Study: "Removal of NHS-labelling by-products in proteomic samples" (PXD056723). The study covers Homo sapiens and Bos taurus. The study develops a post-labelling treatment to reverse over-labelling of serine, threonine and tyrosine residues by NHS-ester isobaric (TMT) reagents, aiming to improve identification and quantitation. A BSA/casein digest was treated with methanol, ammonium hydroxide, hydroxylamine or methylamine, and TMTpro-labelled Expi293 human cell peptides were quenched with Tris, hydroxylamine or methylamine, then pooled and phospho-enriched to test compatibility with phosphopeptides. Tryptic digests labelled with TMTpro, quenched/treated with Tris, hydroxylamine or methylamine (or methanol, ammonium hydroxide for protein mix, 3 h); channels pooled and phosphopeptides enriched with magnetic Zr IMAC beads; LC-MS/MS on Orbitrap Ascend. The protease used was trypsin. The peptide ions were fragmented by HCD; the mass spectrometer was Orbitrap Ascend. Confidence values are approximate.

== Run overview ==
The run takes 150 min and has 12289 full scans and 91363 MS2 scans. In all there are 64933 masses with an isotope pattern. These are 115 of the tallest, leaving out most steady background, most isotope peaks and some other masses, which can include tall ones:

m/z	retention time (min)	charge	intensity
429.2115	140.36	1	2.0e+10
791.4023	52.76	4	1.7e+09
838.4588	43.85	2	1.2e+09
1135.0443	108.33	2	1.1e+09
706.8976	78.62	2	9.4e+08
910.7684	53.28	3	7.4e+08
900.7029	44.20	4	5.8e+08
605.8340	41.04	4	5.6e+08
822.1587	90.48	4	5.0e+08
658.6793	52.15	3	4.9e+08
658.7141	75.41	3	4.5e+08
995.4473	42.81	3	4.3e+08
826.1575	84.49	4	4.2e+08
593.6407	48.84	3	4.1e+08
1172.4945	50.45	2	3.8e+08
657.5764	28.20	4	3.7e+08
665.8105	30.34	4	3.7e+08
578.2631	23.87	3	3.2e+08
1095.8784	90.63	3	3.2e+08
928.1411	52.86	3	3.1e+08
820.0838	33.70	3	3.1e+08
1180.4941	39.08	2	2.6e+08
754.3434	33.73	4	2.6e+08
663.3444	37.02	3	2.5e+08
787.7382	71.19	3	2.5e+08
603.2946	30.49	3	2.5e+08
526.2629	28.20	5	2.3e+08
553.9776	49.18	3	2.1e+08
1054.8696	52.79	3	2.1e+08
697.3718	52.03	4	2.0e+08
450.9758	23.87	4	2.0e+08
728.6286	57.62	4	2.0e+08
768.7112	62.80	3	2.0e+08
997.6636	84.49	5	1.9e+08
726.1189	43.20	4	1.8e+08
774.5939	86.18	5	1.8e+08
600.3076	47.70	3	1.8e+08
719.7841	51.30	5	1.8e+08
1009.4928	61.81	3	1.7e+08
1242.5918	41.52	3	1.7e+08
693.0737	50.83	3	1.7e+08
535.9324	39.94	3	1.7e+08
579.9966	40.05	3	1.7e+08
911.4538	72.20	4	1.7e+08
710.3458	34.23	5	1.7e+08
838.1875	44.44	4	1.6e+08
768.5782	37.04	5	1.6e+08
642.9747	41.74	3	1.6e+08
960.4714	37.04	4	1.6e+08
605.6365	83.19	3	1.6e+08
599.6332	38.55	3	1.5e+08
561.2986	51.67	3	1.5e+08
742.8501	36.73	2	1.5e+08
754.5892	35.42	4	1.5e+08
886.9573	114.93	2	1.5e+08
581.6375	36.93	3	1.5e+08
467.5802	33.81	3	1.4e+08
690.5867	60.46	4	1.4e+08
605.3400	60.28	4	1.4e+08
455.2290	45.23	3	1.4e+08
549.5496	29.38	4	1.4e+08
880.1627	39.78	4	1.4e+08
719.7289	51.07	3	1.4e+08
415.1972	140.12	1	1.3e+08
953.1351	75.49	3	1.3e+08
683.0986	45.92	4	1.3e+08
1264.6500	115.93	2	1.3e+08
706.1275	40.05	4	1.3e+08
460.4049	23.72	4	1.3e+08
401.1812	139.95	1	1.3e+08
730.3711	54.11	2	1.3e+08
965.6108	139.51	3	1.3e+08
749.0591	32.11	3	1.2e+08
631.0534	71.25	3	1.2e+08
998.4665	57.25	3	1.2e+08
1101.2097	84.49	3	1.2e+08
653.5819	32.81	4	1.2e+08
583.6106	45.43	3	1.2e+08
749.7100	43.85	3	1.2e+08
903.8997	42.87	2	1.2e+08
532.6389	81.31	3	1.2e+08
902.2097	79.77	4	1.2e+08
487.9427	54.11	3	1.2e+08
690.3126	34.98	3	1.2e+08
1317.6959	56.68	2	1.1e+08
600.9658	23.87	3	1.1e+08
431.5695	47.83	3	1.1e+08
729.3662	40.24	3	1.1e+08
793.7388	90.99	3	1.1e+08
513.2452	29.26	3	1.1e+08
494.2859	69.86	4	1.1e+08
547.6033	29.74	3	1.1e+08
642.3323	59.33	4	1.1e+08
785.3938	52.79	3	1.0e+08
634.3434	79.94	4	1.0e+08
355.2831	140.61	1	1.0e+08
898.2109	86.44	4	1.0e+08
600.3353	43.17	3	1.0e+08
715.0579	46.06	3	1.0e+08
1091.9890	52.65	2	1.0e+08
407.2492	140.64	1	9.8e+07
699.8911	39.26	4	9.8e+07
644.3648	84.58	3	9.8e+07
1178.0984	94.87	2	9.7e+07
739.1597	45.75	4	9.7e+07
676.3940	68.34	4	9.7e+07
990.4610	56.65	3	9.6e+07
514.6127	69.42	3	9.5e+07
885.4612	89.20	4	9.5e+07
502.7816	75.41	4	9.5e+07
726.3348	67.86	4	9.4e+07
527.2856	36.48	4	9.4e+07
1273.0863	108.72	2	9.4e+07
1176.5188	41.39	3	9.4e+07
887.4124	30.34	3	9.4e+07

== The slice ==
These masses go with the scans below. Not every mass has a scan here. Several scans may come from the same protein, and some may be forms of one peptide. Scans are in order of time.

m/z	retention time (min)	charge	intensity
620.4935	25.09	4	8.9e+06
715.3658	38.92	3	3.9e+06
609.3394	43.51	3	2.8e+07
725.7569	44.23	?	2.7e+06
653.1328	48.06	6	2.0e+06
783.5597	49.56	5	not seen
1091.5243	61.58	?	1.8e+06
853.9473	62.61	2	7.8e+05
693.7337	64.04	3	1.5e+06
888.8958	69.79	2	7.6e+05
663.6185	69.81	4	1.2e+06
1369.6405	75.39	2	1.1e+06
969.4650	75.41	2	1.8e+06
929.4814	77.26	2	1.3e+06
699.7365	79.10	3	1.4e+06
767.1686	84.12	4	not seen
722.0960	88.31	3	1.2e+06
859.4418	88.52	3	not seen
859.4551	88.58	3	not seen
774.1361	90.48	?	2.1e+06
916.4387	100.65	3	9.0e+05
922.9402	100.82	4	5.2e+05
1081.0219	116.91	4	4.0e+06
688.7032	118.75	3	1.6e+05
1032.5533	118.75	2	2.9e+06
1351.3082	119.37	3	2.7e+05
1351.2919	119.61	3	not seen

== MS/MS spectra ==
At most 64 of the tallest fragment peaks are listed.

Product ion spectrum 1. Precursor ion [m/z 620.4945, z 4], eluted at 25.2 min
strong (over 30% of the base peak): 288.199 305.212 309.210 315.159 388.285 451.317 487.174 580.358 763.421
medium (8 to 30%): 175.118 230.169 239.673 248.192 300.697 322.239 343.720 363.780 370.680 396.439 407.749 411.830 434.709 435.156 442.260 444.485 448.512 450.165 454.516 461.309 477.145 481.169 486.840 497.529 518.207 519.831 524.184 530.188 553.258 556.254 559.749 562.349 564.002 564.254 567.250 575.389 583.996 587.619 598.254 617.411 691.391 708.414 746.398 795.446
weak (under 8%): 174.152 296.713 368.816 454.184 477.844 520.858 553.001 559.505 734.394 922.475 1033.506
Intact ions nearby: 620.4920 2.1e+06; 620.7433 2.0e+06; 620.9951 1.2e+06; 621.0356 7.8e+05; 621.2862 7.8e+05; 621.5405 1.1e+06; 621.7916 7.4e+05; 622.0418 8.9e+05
Match: unassigned

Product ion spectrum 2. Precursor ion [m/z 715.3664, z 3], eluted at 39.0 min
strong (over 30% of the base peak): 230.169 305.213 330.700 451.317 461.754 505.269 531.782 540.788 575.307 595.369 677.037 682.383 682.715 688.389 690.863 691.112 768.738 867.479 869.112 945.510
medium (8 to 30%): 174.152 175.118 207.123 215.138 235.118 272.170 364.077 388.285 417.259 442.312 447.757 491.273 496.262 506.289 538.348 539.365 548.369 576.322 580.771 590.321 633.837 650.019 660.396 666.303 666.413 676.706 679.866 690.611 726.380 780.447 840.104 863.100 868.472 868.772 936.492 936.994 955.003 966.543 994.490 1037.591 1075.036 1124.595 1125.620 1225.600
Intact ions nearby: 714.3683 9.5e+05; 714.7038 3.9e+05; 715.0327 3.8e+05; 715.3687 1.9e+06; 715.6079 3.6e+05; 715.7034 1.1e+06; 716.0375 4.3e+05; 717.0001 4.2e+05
Match: [TMTpro]-SNS[Phospho]LPHSAVSNAGSK[TMTpro], 85%; else [TMTpro]-S[Phospho]NSLPHSAVSNAGSK[TMTpro], 10%
Peak identities (best match):
207.123,internal PH-CO
235.118,internal PH
305.213,tag ion
451.317,y1
461.754,b6-H3PO4(2+)
491.273,y12(3+)
505.269,b7-H3PO4(2+)
506.289,b2
538.348,y2
540.788,b8-H3PO4(2+)
575.307,b3-H3PO4
580.771,b8-H2O(2+)
590.321,b9-H3PO4(2+)
595.369,y3
633.837,b10-H3PO4(2+)
666.413,y4
679.866,y11(2+)
682.715,prec-H3PO4(3+)
688.389,b4-H3PO4
690.863,b11-H3PO4(2+)
726.380,b12-H3PO4(2+)
780.447,y5
867.479,y6
966.543,y7
1037.591,y8

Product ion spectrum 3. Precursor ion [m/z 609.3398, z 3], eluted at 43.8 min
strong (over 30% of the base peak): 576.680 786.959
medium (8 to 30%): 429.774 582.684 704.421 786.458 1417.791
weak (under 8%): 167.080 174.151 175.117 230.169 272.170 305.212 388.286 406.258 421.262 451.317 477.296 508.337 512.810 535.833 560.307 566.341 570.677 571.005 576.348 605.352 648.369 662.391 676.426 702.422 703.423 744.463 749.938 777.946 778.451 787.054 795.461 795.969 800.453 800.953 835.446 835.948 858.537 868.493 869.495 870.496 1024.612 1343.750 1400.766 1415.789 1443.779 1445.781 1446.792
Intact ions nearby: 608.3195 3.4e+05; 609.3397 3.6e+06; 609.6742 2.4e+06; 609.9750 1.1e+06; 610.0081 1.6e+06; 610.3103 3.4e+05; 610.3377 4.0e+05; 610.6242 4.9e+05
Match: [TMTpro]-TAQVPS[Phospho]PPRGK[TMTpro], 99%
Peak identities:
305.212,tag ion
406.258,b1
421.262,y5-NH3(2+)
429.774,y5(2+)
451.317,y1
477.296,b2
508.337,y2
512.810,y7-H3PO4(2+)
576.680,prec-H3PO4(3+)
605.352,b3
676.426,a4
704.421,b4
744.463,y4-NH3
858.537,y5
870.496,b6-H3PO4
1024.612,y7-H3PO4

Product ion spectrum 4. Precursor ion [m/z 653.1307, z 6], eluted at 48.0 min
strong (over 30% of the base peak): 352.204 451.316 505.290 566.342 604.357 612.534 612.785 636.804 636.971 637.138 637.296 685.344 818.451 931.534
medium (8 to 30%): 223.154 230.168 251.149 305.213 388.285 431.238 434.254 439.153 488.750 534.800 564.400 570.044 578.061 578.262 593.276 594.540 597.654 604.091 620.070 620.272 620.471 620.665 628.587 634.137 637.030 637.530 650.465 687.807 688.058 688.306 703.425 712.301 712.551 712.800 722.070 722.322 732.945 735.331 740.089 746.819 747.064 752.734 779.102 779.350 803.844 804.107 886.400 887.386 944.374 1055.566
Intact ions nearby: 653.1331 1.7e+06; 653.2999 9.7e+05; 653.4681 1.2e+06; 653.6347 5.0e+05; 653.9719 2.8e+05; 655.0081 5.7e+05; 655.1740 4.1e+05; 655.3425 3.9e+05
Match: [TMTpro]-EAVVDLHADDSRIS[Phospho]EDETERNGDDGTHDK[TMTpro], 40%; else [TMTpro]-EAVVDLHADDS[Phospho]RISEDETERNGDDGTHDK[TMTpro], 40%; else [TMTpro]-EAVVDLHADDSRISEDET[Phospho]ERNGDDGTHDK[TMTpro], 15%
Peak identities (best match):
223.154,internal LH-CO
251.149,internal LH
305.213,tag ion
352.204,y3(2+)
431.238,y5(2+)
434.254,b1
439.153,internal HADD
451.316,y1
488.750,y6(2+)
505.290,b2
534.800,b7(2+)
566.342,y2
593.276,y13(3+)
604.357,b3
636.804,prec-H3PO4(6+)
636.971,prec-H3PO4(6+) 13C
637.138,prec-H3PO4(6+) 13C2
685.344,b10(2+)
703.425,b4
818.451,b5
887.386,y20(3+)
931.534,b6

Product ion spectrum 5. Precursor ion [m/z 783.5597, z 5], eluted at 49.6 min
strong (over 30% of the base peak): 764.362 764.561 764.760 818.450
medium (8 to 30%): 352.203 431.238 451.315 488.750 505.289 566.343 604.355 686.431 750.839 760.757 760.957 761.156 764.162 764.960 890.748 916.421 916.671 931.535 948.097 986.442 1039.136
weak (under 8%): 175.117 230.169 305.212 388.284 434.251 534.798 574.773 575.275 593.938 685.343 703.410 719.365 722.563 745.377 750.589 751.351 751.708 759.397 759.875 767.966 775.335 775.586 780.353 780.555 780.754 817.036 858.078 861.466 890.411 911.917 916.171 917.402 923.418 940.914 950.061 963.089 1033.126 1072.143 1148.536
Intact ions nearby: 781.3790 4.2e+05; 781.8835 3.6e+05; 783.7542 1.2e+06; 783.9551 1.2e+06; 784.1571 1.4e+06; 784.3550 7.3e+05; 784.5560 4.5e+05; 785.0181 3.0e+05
Match: [TMTpro]-EAVVDLHADDSRIS[Phospho]EDETERNGDDGTHDK[TMTpro], 40%; else [TMTpro]-EAVVDLHADDS[Phospho]RISEDETERNGDDGTHDK[TMTpro], 35%; else [TMTpro]-EAVVDLHADDSRISEDET[Phospho]ERNGDDGTHDK[TMTpro], 10%
Peak identities (best match):
305.212,tag ion
352.203,y3(2+)
431.238,y5(2+)
434.251,b1
451.315,y1
488.750,y6(2+)
505.289,b2
534.798,b7(2+)
566.343,y2
574.773,y8(2+)
604.355,b3
685.343,b10(2+)
818.450,b5
861.466,y5
931.535,b6
1148.536,y8

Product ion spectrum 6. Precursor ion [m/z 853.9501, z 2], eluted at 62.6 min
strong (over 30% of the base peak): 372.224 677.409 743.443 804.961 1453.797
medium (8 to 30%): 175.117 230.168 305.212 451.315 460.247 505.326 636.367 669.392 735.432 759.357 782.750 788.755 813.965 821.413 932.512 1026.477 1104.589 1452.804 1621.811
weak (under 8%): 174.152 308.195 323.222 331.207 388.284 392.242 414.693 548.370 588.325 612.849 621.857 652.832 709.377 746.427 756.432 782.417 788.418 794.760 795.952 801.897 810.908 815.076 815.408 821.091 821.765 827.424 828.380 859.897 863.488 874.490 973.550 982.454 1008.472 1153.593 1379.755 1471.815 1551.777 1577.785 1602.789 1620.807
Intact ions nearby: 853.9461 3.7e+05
Match: [TMTpro]-SIMVQS[Phospho]PEK[TMTpro], 99%
Peak identities:
305.212,tag ion
392.242,b1
451.315,y1
505.326,b2
636.367,b3
677.409,y3
735.432,b4
746.427,y4-H3PO4
804.961,prec-H3PO4(2+)
863.488,b5
874.490,y5-H3PO4
932.512,b6-H3PO4
973.550,y6-H3PO4
1104.589,y7-H3PO4

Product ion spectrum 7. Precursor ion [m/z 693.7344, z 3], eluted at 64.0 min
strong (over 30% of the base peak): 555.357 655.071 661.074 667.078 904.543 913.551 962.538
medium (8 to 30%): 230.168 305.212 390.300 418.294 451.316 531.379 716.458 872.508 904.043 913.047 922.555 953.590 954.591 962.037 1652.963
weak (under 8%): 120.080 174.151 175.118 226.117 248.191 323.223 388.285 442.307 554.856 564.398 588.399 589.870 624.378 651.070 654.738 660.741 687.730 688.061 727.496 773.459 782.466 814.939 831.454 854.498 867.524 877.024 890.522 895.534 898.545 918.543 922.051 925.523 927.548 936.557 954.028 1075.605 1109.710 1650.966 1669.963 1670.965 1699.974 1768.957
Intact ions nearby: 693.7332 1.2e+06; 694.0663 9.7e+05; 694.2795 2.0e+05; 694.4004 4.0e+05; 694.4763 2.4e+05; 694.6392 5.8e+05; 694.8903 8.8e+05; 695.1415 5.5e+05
Match: [TMTpro]-ILGQSS[Phospho]PEK[TMTpro]K[TMTpro], 95%
Peak identities:
305.212,tag ion
390.300,a1
418.294,b1
442.307,y2(2+)
451.316,y1
531.379,b2
555.357,y4(2+)
588.399,b3
589.870,y5-H3PO4(2+)
661.074,prec-H3PO4(3+)
687.730,prec-H2O(3+)
688.061,prec-NH3(3+)
716.458,b4
782.466,y9-H3PO4(2+)
814.939,b9(2+)
831.454,y9(2+)
872.508,b6-H3PO4
1109.710,y4

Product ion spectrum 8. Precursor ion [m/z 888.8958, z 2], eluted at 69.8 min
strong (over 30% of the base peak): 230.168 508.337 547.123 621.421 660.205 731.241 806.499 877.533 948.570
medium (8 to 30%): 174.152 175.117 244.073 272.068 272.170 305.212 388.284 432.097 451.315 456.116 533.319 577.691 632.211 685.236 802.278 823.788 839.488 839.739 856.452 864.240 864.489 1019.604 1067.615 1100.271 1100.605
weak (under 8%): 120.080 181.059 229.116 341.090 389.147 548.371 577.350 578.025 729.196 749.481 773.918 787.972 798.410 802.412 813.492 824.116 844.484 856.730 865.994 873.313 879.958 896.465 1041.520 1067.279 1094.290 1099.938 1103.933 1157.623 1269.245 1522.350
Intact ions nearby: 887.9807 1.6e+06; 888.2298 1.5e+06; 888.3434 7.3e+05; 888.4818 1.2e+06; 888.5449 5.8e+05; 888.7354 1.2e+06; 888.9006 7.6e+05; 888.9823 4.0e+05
Match: [Acetyl]-S[Phospho]C[Carbamidomethyl]C[Carbamidomethyl]DLAAAGQLGK[TMTpro], 99%
Peak identities:
229.116,internal DL
272.068,b2-H3PO4
305.212,tag ion
389.147,internal C[Carbamidomethyl]DL
432.097,b3-H3PO4
451.315,y1
508.337,y2
547.123,b4-H3PO4
621.421,y3
660.205,b5-H3PO4
731.241,b6-H3PO4
749.481,y4
802.278,b7-H3PO4
806.499,y5
873.313,b8-H3PO4
877.533,y6
948.570,y7
1019.604,y8

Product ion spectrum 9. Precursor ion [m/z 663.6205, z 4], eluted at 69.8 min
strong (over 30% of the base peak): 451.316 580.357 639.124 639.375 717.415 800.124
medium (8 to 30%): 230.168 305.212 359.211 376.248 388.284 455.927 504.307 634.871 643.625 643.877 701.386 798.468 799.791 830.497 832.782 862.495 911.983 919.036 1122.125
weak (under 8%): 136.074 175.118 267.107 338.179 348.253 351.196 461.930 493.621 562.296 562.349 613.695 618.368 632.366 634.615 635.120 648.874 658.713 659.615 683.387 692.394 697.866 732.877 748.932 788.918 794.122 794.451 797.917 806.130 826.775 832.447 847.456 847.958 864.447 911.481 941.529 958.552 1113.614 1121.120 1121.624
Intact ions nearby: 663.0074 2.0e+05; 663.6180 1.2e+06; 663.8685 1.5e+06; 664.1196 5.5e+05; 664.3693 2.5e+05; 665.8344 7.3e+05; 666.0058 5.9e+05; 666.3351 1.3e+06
Match: [TMTpro]-AQQS[Phospho]YK[TMTpro]SLVQIHEK[TMTpro], 98%
Peak identities:
136.074,immonium Y
267.107,internal HE
305.212,tag ion
348.253,a1
359.211,y3(2+)
376.248,b1
451.316,y1
504.307,b2
562.349,y2-H2O
580.357,y2
618.368,y10(3+)
632.366,b3
639.124,prec-H3PO4(4+)
639.375,prec-H3PO4(4+) 13C
648.874,b6-H3PO4(2+)
692.394,b7-H3PO4(2+)
697.866,b6(2+)
701.386,b4-H3PO4
717.415,y3
732.877,b7-NH3(2+)
748.932,b8-H3PO4(2+)
788.918,b8-H2O(2+)
797.917,b8(2+)
798.468,b9-H3PO4(2+)
830.497,y4
847.456,b9(2+)
847.958,b9(2+) 13C
862.495,b10-H3PO4(2+)
864.447,b5-H3PO4
911.481,b10(2+)
911.983,b10(2+) 13C
919.036,b11-H3PO4(2+)
941.529,y5-NH3
958.552,y5

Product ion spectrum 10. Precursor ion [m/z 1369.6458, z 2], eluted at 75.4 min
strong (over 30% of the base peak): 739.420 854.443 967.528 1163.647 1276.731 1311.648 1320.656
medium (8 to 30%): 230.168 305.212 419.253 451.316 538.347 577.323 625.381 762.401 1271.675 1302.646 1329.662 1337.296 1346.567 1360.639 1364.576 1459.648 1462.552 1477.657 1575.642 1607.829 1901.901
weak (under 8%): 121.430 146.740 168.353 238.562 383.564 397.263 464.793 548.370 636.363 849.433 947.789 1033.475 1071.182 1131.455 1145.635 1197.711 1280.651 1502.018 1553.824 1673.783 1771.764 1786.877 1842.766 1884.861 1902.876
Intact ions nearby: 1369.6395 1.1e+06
Match: [TMTpro]-NGTGQSS[Phospho]DSEDLPVLDNSSK[TMTpro], 90%; else [TMTpro]-NGTGQS[Phospho]SDSEDLPVLDNSSK[TMTpro], 10%
Peak identities (best match):
305.212,tag ion
419.253,b1
451.316,y1
538.347,y2
577.323,b3
625.381,y3
739.420,y4
762.401,b5
849.433,b6
854.443,y5
967.528,y6
1033.475,b8-H3PO4
1131.455,b8
1145.635,y8-H2O
1163.647,y8
1276.731,y9
1320.656,prec-H3PO4(2+)
1360.639,prec-H2O(2+)
1364.576,b11-H3PO4
1462.552,b11
1477.657,b12-H3PO4
1575.642,b12
1607.829,y12
1673.783,b14-H3PO4
1771.764,b14
1786.877,b15-H3PO4
1901.901,b16-H3PO4

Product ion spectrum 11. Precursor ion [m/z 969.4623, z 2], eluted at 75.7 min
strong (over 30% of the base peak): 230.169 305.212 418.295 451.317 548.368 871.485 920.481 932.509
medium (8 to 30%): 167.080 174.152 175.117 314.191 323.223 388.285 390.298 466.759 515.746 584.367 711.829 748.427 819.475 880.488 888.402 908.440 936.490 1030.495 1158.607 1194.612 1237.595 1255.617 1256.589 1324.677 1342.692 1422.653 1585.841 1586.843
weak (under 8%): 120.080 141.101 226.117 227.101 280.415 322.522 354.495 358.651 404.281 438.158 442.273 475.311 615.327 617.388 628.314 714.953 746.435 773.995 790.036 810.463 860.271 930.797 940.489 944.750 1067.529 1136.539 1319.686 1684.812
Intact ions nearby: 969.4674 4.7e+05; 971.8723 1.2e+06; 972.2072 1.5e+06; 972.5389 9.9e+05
Match: [TMTpro]-LPS[Phospho]PEPSMS[Phospho]PK[TMTpro], 98%
Peak identities:
227.101,internal PE
305.212,tag ion
390.298,a1
418.295,b1
451.317,y1
466.759,y6-H3PO4(2+)
515.746,y6(2+)
548.368,y2
584.367,b3-H3PO4
617.388,y3-H3PO4
711.829,y10-H3PO4(2+)
748.427,y4-H3PO4
810.463,b5-H3PO4
908.440,b5
920.481,prec-H3PO4(2+)
932.509,y6-H3PO4
1030.495,y6
1158.607,y8-H3PO4
1256.589,y8
1422.653,y10-H3PO4

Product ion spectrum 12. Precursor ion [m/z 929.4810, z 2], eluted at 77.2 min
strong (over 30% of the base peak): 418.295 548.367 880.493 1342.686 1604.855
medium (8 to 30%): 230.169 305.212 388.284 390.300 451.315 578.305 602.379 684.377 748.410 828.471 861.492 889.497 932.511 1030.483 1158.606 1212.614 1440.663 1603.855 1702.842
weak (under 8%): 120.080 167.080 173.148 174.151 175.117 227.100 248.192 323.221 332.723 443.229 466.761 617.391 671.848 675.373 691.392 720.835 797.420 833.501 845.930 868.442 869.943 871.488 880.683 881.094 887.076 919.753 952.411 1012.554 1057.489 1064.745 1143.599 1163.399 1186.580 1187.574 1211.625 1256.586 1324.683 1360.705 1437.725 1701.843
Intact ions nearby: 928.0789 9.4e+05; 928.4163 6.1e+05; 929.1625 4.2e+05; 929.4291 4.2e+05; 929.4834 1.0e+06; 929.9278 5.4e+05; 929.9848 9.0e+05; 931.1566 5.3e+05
Compared with scan 11, the neutral mass is about 79.96 Da lighter. The peaks in common include that scan's b1, y1, y2, y6 and y8. Shifted by that mass: that scan's b5 to 828.471.
Match: [TMTpro]-LPSPEPSMS[Phospho]PK[TMTpro], 99%
Peak identities:
227.100,internal PE
305.212,tag ion
390.300,a1
418.295,b1
451.315,y1
466.761,y6-H3PO4(2+)
548.367,y2
602.379,b3
617.391,y3-H3PO4
671.848,y10-H3PO4(2+)
720.835,y10(2+)
828.471,b5
880.493,prec-H3PO4(2+)
932.511,y6-H3PO4
1012.554,b7
1030.483,y6
1143.599,b8
1158.606,y8-H3PO4
1212.614,b9-H3PO4
1256.586,y8
1342.686,y10-H3PO4
1440.663,y10

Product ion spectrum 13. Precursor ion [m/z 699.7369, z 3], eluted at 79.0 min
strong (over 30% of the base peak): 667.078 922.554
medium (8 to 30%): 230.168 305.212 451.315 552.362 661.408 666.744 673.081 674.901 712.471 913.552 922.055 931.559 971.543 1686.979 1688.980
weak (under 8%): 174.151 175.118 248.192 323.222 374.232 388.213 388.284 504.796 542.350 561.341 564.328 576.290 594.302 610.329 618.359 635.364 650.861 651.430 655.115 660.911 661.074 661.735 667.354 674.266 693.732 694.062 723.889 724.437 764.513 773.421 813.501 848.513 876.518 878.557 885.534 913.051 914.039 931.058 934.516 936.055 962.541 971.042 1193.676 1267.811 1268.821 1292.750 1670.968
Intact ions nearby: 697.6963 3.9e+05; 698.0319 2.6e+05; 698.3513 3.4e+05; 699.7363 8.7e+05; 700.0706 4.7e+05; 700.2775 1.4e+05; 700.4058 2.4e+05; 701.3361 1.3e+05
Match: [TMTpro]-S[Phospho]SDK[TMTpro]LNLVTK[TMTpro], 95%
Peak identities:
305.212,tag ion
451.315,y1
504.796,b4-H3PO4(2+)
552.362,y2
561.341,b5-H3PO4(2+)
576.290,b3-H3PO4
610.329,b5(2+)
618.359,b6-H3PO4(2+)
635.364,internal SDK[TMTpro]
651.430,y3
667.078,prec-H3PO4(3+)
667.354,b6(2+)
674.266,b3
674.901,b7-H3PO4(2+)
693.732,prec-H2O(3+)
694.062,prec-NH3(3+)
712.471,y7(2+)
723.889,b7(2+)
724.437,b8-H3PO4(2+)
764.513,y4
773.421,b8(2+)
813.501,y9(2+)
878.557,y5

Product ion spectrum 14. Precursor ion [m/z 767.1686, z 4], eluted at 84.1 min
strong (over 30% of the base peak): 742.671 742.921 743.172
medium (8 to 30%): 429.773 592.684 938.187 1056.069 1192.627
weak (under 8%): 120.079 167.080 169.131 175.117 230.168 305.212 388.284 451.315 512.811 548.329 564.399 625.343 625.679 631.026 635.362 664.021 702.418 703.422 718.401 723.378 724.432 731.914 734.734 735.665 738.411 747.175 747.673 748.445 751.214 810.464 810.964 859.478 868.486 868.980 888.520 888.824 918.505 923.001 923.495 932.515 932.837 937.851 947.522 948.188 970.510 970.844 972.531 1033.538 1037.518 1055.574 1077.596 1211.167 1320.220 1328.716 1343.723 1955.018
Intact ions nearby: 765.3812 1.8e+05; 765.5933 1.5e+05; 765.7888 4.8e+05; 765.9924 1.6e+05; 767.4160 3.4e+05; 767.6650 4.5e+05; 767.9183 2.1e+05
Match: [TMTpro]-SGVSITIDDPVRTAQVPS[Phospho]PPRGK[TMTpro], 90%
Peak identities:
305.212,tag ion
429.773,y5(2+)
451.315,y1
512.811,y7-H3PO4(2+)
548.329,b3
625.343,y14(3+)
625.679,y14(3+) 13C
635.362,b4
742.671,prec-H3PO4(4+)
742.921,prec-H3PO4(4+) 13C
743.172,prec-H3PO4(4+) 13C2
748.445,b5
888.520,y14-H3PO4(2+)
923.001,b15(2+)
972.531,b16(2+)
1055.574,b18-H3PO4(2+)
1056.069,b18-H3PO4(2+) 13C
1077.596,b8
1192.627,b9

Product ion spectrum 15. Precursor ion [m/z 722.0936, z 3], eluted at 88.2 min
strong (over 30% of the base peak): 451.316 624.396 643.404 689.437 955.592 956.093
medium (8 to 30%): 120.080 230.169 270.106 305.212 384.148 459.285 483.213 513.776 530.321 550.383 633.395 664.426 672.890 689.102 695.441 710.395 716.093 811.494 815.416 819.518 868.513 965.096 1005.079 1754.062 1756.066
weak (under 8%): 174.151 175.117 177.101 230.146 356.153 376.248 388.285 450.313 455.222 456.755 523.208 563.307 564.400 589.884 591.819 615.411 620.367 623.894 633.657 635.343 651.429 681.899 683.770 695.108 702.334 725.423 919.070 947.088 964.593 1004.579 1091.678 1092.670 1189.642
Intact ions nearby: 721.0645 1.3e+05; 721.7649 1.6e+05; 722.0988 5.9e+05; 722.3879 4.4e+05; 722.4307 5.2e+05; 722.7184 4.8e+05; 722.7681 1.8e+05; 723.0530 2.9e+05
Match: [TMTpro]-ASGLLK[TMTpro]S[Phospho]PASLK[TMTpro], 99%
Peak identities:
305.212,tag ion
376.248,b1
451.316,y1
564.400,y2
589.884,b6(2+)
624.396,b7-H3PO4(2+)
651.429,y3
689.437,prec-H3PO4(3+)
716.093,prec-H2O(3+)
819.518,y5

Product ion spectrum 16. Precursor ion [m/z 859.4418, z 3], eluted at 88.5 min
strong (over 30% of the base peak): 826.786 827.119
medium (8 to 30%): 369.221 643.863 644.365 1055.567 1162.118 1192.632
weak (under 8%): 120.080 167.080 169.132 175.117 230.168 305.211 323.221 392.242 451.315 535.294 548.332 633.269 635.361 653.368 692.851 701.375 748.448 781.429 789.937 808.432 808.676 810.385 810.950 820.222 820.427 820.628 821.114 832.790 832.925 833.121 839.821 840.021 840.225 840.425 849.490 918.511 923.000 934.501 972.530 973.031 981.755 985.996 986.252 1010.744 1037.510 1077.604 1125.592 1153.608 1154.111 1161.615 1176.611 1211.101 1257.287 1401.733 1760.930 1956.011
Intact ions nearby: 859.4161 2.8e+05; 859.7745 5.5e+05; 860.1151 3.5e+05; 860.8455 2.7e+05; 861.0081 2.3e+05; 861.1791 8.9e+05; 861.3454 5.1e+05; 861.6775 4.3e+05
Against scan 14, this peptide measures about 489.34 Da lighter. Recurring here: that scan's b3, b4, b5, b8, b9, b15(2+) and b16(2+).
Match: [TMTpro]-SGVSITIDDPVRTAQVPS[Phospho]PPR, 99%
Peak identities:
175.117,y1
305.211,tag ion
369.221,y3
392.242,b1
535.294,y5-H3PO4
548.332,b3
633.269,y5
635.361,b4
643.863,y12-H3PO4(2+)
644.365,y12-H3PO4(2+) 13C
653.368,internal PVRTAQ
692.851,y12(2+)
701.375,y13-H3PO4(2+)
748.448,b5
826.786,prec-H3PO4(3+)
827.119,prec-H3PO4(3+) 13C
849.490,b6
923.000,b15(2+)
934.501,y9-H3PO4
972.530,b16(2+)
973.031,b16(2+) 13C
1055.567,b18-H3PO4(2+)
1077.604,b8
1192.632,b9
1401.733,y13-H3PO4

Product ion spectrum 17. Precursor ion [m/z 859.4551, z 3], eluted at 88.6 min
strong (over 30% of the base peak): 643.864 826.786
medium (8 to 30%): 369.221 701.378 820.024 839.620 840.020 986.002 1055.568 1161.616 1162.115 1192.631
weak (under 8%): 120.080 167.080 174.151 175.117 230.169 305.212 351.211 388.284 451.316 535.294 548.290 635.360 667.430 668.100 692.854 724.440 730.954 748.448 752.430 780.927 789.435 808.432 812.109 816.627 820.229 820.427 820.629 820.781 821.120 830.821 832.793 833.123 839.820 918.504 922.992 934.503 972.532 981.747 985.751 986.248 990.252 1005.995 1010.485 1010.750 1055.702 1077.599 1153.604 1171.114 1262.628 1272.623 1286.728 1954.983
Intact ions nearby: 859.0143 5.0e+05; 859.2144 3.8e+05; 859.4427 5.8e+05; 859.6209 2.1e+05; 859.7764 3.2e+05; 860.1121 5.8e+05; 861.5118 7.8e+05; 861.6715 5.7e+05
Same precursor as scan 16 and at about the same time. Shared peaks include scan 16's b5, b8, b9, b15(2+), b16(2+), y1, y3 and y12(2+).
Match: [TMTpro]-SGVSITIDDPVRTAQVPS[Phospho]PPR, 90%
Peak identities:
175.117,y1
305.212,tag ion
351.211,y3-H2O
369.221,y3
535.294,y5-H3PO4
635.360,b4
643.864,y12-H3PO4(2+)
692.854,y12(2+)
701.378,y13-H3PO4(2+)
748.448,b5
826.786,prec-H3PO4(3+)
922.992,b15(2+)
934.503,y9-H3PO4
972.532,b16(2+)
1005.995,y18-H2O(2+)
1055.568,b18-H3PO4(2+)
1077.599,b8
1192.631,b9
1286.728,y12-H3PO4

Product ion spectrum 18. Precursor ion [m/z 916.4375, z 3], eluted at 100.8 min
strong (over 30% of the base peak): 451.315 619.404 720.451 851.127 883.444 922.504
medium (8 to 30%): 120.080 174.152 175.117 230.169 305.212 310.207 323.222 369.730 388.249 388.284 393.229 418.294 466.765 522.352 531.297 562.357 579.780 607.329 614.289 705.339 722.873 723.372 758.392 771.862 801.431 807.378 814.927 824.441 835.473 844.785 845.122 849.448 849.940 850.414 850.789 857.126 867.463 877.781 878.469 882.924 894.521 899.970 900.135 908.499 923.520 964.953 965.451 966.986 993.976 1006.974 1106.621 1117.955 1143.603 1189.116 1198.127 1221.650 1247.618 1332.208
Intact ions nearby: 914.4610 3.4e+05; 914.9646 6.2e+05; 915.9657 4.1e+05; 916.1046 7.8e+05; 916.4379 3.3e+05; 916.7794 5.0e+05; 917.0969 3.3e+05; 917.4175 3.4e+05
Match: not identified

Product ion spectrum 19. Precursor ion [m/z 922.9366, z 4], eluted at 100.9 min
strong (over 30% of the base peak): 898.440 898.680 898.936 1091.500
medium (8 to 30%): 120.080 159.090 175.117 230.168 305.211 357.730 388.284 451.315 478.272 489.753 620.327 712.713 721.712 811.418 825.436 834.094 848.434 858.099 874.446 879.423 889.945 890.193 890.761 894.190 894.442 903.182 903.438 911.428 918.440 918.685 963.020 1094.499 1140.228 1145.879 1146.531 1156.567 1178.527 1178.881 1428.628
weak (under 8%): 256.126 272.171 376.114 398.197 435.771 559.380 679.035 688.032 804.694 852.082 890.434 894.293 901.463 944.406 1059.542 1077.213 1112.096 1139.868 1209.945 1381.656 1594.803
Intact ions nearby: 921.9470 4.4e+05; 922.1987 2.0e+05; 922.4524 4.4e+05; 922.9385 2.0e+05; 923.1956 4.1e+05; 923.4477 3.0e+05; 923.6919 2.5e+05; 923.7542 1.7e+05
Match: [TMTpro]-SNNVEMDWVLK[TMTpro]HTGPNS[Phospho]PDTANDGFVR, 70%; else [TMTpro]-SNNVEMDWVLK[TMTpro]HT[Phospho]GPNSPDTANDGFVR, 15%
Peak identities (best match):
120.080,immonium F
159.090,immonium W
175.117,y1
256.126,internal TGP
305.211,tag ion
376.114,internal EMD
478.272,y4
620.327,b3
688.032,b12(3+)
721.712,b13(3+)
848.434,b5
879.423,y8
898.440,prec-H3PO4(4+)
918.440,prec-H2O(4+)
918.685,prec-NH3(4+)
963.020,b11(2+)
1091.500,y10
1094.499,b7
1428.628,y14-H3PO4

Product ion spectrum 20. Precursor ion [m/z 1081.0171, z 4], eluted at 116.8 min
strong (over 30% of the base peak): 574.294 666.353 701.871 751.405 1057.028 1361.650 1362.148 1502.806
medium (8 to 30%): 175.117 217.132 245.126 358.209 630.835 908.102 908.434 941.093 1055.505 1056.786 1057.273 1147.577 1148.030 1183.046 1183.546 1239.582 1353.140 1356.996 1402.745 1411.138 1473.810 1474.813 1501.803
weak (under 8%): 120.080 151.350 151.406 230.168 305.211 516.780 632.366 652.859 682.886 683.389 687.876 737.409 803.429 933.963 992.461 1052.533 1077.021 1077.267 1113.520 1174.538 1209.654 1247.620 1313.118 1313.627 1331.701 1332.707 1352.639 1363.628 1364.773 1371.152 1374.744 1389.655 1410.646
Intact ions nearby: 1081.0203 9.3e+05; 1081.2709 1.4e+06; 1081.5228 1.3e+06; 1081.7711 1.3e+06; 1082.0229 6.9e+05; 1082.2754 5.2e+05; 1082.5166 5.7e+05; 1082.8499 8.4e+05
Match: [TMTpro]-IRAEEEDLAAVPFLAS[Phospho]DNEEEEDEK[TMTpro]GNSGSLIR, 90%
Peak identities:
120.080,immonium F
175.117,y1
217.132,internal PF-CO
245.126,internal PF
305.211,tag ion
358.209,internal PFL
516.780,b6(2+)
574.294,b7(2+)
630.835,b8(2+)
632.366,y6
666.353,b9(2+)
682.886,y10(2+)
683.389,y10(2+) 13C
701.871,b10(2+)
751.405,b11(2+)
803.429,y8
933.963,y14(2+)
1055.505,y16(2+)
1147.577,b7
1183.046,y19-H3PO4(2+)
1183.546,y19-H3PO4(2+) 13C
1239.582,y20-H3PO4(2+)
1313.118,y21-H3PO4(2+)
1313.627,y21-H3PO4(2+) 13C
1331.701,b9
1332.707,b9 13C
1361.650,y22-H3PO4(2+)
1362.148,y22-H3PO4(2+) 13C
1364.773,y10
1374.744,a10
1402.745,b10
1410.646,y22(2+)
1411.138,y22(2+) 13C
1473.810,a11
1474.813,a11 13C
1501.803,b11
1502.806,b11 13C

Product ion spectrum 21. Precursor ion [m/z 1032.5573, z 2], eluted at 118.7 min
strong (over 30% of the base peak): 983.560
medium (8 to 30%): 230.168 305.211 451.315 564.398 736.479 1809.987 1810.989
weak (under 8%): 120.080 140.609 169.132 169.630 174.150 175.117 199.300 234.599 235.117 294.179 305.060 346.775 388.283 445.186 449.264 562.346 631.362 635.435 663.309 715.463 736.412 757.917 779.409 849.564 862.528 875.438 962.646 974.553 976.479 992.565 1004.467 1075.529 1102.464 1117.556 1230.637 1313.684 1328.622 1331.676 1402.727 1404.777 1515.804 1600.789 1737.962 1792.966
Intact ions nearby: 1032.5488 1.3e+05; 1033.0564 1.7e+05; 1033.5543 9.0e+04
Match: [TMTpro]-GSIS[Phospho]EDELITAIK[TMTpro], 99%
Peak identities:
305.211,tag ion
449.264,b2
451.315,y1
562.346,b3
564.398,y2
631.362,b4-H3PO4
635.435,y3
736.479,y4
849.564,y5
875.438,b6-H3PO4
962.646,y6
983.560,prec-H3PO4(2+)
1004.467,b7-H3PO4
1117.556,b8-H3PO4
1230.637,b9-H3PO4
1328.622,b9
1331.676,b10-H3PO4
1402.727,b11-H3PO4
1404.777,y10-H3PO4
1515.804,b12-H3PO4

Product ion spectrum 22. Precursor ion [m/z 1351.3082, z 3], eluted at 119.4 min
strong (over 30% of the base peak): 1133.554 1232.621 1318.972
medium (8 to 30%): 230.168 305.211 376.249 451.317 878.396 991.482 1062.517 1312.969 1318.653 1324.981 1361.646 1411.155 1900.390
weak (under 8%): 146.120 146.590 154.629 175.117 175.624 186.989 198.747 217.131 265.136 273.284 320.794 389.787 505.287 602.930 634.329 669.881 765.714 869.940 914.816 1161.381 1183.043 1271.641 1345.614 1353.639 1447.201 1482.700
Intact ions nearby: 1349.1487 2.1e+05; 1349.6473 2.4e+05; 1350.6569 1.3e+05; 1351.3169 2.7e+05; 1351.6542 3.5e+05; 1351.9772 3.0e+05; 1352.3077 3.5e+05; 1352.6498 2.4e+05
Match: [TMTpro]-AEEEDLAAVPFLASDNEEEEDEK[TMTpro]GNS[Phospho]GSLIR, 30%; else [TMTpro]-AEEEDLAAVPFLAS[Phospho]DNEEEEDEK[TMTpro]GNSGSLIR, 30%; else [TMTpro]-AEEEDLAAVPFLASDNEEEEDEK[TMTpro]GNSGS[Phospho]LIR, 30%
Peak identities (best match):
175.117,y1
305.211,tag ion
376.249,b1
505.287,b2
634.329,b3
878.396,b5
991.482,b6
1062.517,b7
1133.554,b8
1183.043,y19-H3PO4(2+)
1232.621,b9
1345.614,prec-NH3(3+)
1361.646,y22-H3PO4(2+)

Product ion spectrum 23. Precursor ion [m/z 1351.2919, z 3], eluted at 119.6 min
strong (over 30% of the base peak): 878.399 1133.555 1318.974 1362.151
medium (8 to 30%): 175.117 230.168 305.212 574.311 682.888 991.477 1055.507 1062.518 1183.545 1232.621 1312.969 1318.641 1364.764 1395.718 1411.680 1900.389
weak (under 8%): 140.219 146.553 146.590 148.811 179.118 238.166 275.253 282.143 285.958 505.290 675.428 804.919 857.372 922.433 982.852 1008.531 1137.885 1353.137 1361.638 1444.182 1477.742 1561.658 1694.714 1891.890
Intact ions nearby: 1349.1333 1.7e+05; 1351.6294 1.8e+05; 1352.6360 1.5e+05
Against scan 20, the neutral mass is about 269.19 Da lighter. The peaks in common include that scan's y1, y10, y10(2+) and y16(2+). Shifted by that mass: scan 20's b7 to 878.399 (b5 here), b9 to 1062.518 (b7 here), b10 to 1133.555 (b8 here), b11 to 1232.621 (b9 here).
Match: [TMTpro]-AEEEDLAAVPFLAS[Phospho]DNEEEEDEK[TMTpro]GNSGSLIR, 90%
Peak identities:
175.117,y1
305.212,tag ion
505.290,b2
682.888,y10(2+)
804.919,y12(2+)
878.399,b5
991.477,b6
1055.507,y16(2+)
1062.518,b7
1133.555,b8
1232.621,b9
1318.641,prec-H3PO4(3+)
1318.974,prec-H3PO4(3+) 13C
1361.638,y22-H3PO4(2+)
1364.764,y10

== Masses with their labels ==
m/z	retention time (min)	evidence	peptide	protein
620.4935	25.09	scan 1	unassigned	-
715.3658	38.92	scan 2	[TMTpro]-SNS[Phospho]LPHSAVSNAGSK[TMTpro] (site uncertain)	WDR20
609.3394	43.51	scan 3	[TMTpro]-TAQVPS[Phospho]PPRGK[TMTpro]	ACIN1
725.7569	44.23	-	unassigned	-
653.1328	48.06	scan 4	[TMTpro]-EAVVDLHADDSRIS[Phospho]EDETERNGDDGTHDK[TMTpro] (site uncertain)	ACIN1
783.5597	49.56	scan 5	[TMTpro]-EAVVDLHADDSRIS[Phospho]EDETERNGDDGTHDK[TMTpro] (site uncertain)	ACIN1
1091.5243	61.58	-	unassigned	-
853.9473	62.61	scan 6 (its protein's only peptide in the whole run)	[TMTpro]-SIMVQS[Phospho]PEK[TMTpro]	WRN (rests on one peptide)
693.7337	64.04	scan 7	[TMTpro]-ILGQSS[Phospho]PEK[TMTpro]K[TMTpro]	ARID4A
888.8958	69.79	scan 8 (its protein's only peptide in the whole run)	[Acetyl]-S[Phospho]C[Carbamidomethyl]C[Carbamidomethyl]DLAAAGQLGK[TMTpro]	NCDN (rests on one peptide)
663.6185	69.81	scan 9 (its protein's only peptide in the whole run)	[TMTpro]-AQQS[Phospho]YK[TMTpro]SLVQIHEK[TMTpro]	UBE2Q1 (rests on one peptide)
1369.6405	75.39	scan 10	[TMTpro]-NGTGQSS[Phospho]DSEDLPVLDNSSK[TMTpro] (site uncertain)	ARID4A
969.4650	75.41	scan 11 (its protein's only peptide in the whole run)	[TMTpro]-LPS[Phospho]PEPSMS[Phospho]PK[TMTpro]	CCP110 (rests on one peptide)
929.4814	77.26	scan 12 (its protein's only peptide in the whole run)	[TMTpro]-LPSPEPSMS[Phospho]PK[TMTpro]	CCP110 (rests on one peptide)
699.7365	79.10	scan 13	[TMTpro]-S[Phospho]SDK[TMTpro]LNLVTK[TMTpro]	WDR20
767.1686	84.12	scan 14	[TMTpro]-SGVSITIDDPVRTAQVPS[Phospho]PPRGK[TMTpro]	ACIN1
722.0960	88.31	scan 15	[TMTpro]-ASGLLK[TMTpro]S[Phospho]PASLK[TMTpro]	NEK4
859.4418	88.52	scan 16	[TMTpro]-SGVSITIDDPVRTAQVPS[Phospho]PPR	ACIN1
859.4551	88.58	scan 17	[TMTpro]-SGVSITIDDPVRTAQVPS[Phospho]PPR	ACIN1
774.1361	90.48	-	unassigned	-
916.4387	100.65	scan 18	unassigned	-
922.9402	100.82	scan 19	[TMTpro]-SNNVEMDWVLK[TMTpro]HTGPNS[Phospho]PDTANDGFVR (site uncertain)	HNRNPH1
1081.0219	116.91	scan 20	[TMTpro]-IRAEEEDLAAVPFLAS[Phospho]DNEEEEDEK[TMTpro]GNSGSLIR	HERC2
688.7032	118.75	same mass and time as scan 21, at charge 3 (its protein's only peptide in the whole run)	[TMTpro]-GSIS[Phospho]EDELITAIK[TMTpro]	RTN1 (rests on one peptide)
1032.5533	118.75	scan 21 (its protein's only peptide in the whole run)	[TMTpro]-GSIS[Phospho]EDELITAIK[TMTpro]	RTN1 (rests on one peptide)
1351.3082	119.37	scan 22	[TMTpro]-AEEEDLAAVPFLASDNEEEEDEK[TMTpro]GNS[Phospho]GSLIR (site uncertain)	HERC2
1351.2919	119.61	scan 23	[TMTpro]-AEEEDLAAVPFLAS[Phospho]DNEEEEDEK[TMTpro]GNSGSLIR	HERC2

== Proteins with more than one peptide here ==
- Scans 2 and 13: 2 peptides of WD repeat-containing protein 20 (WDR20, Q8TBZ3). These scans cover residues 432-446 and 491-500 of its 569 residues.
- Scans 3, 4, 5, 14, 16 and 17: 4 peptides of Apoptotic chromatin condensation inducer in the nucleus (ACIN1, Q9UKV3). These scans cover residues 885-913 and 987-1009 of its 1341 residues.
- Scans 7 and 10: 2 peptides of AT-rich interactive domain-containing protein 4A (ARID4A, P29374). These scans cover residues 859-868 and 1103-1122 of its 1257 residues.
- Scans 20, 22 and 23: 2 peptides of E3 ubiquitin-protein ligase HERC2 (HERC2, O95714). These scans cover residues 2913-2945 of its 4834 residues.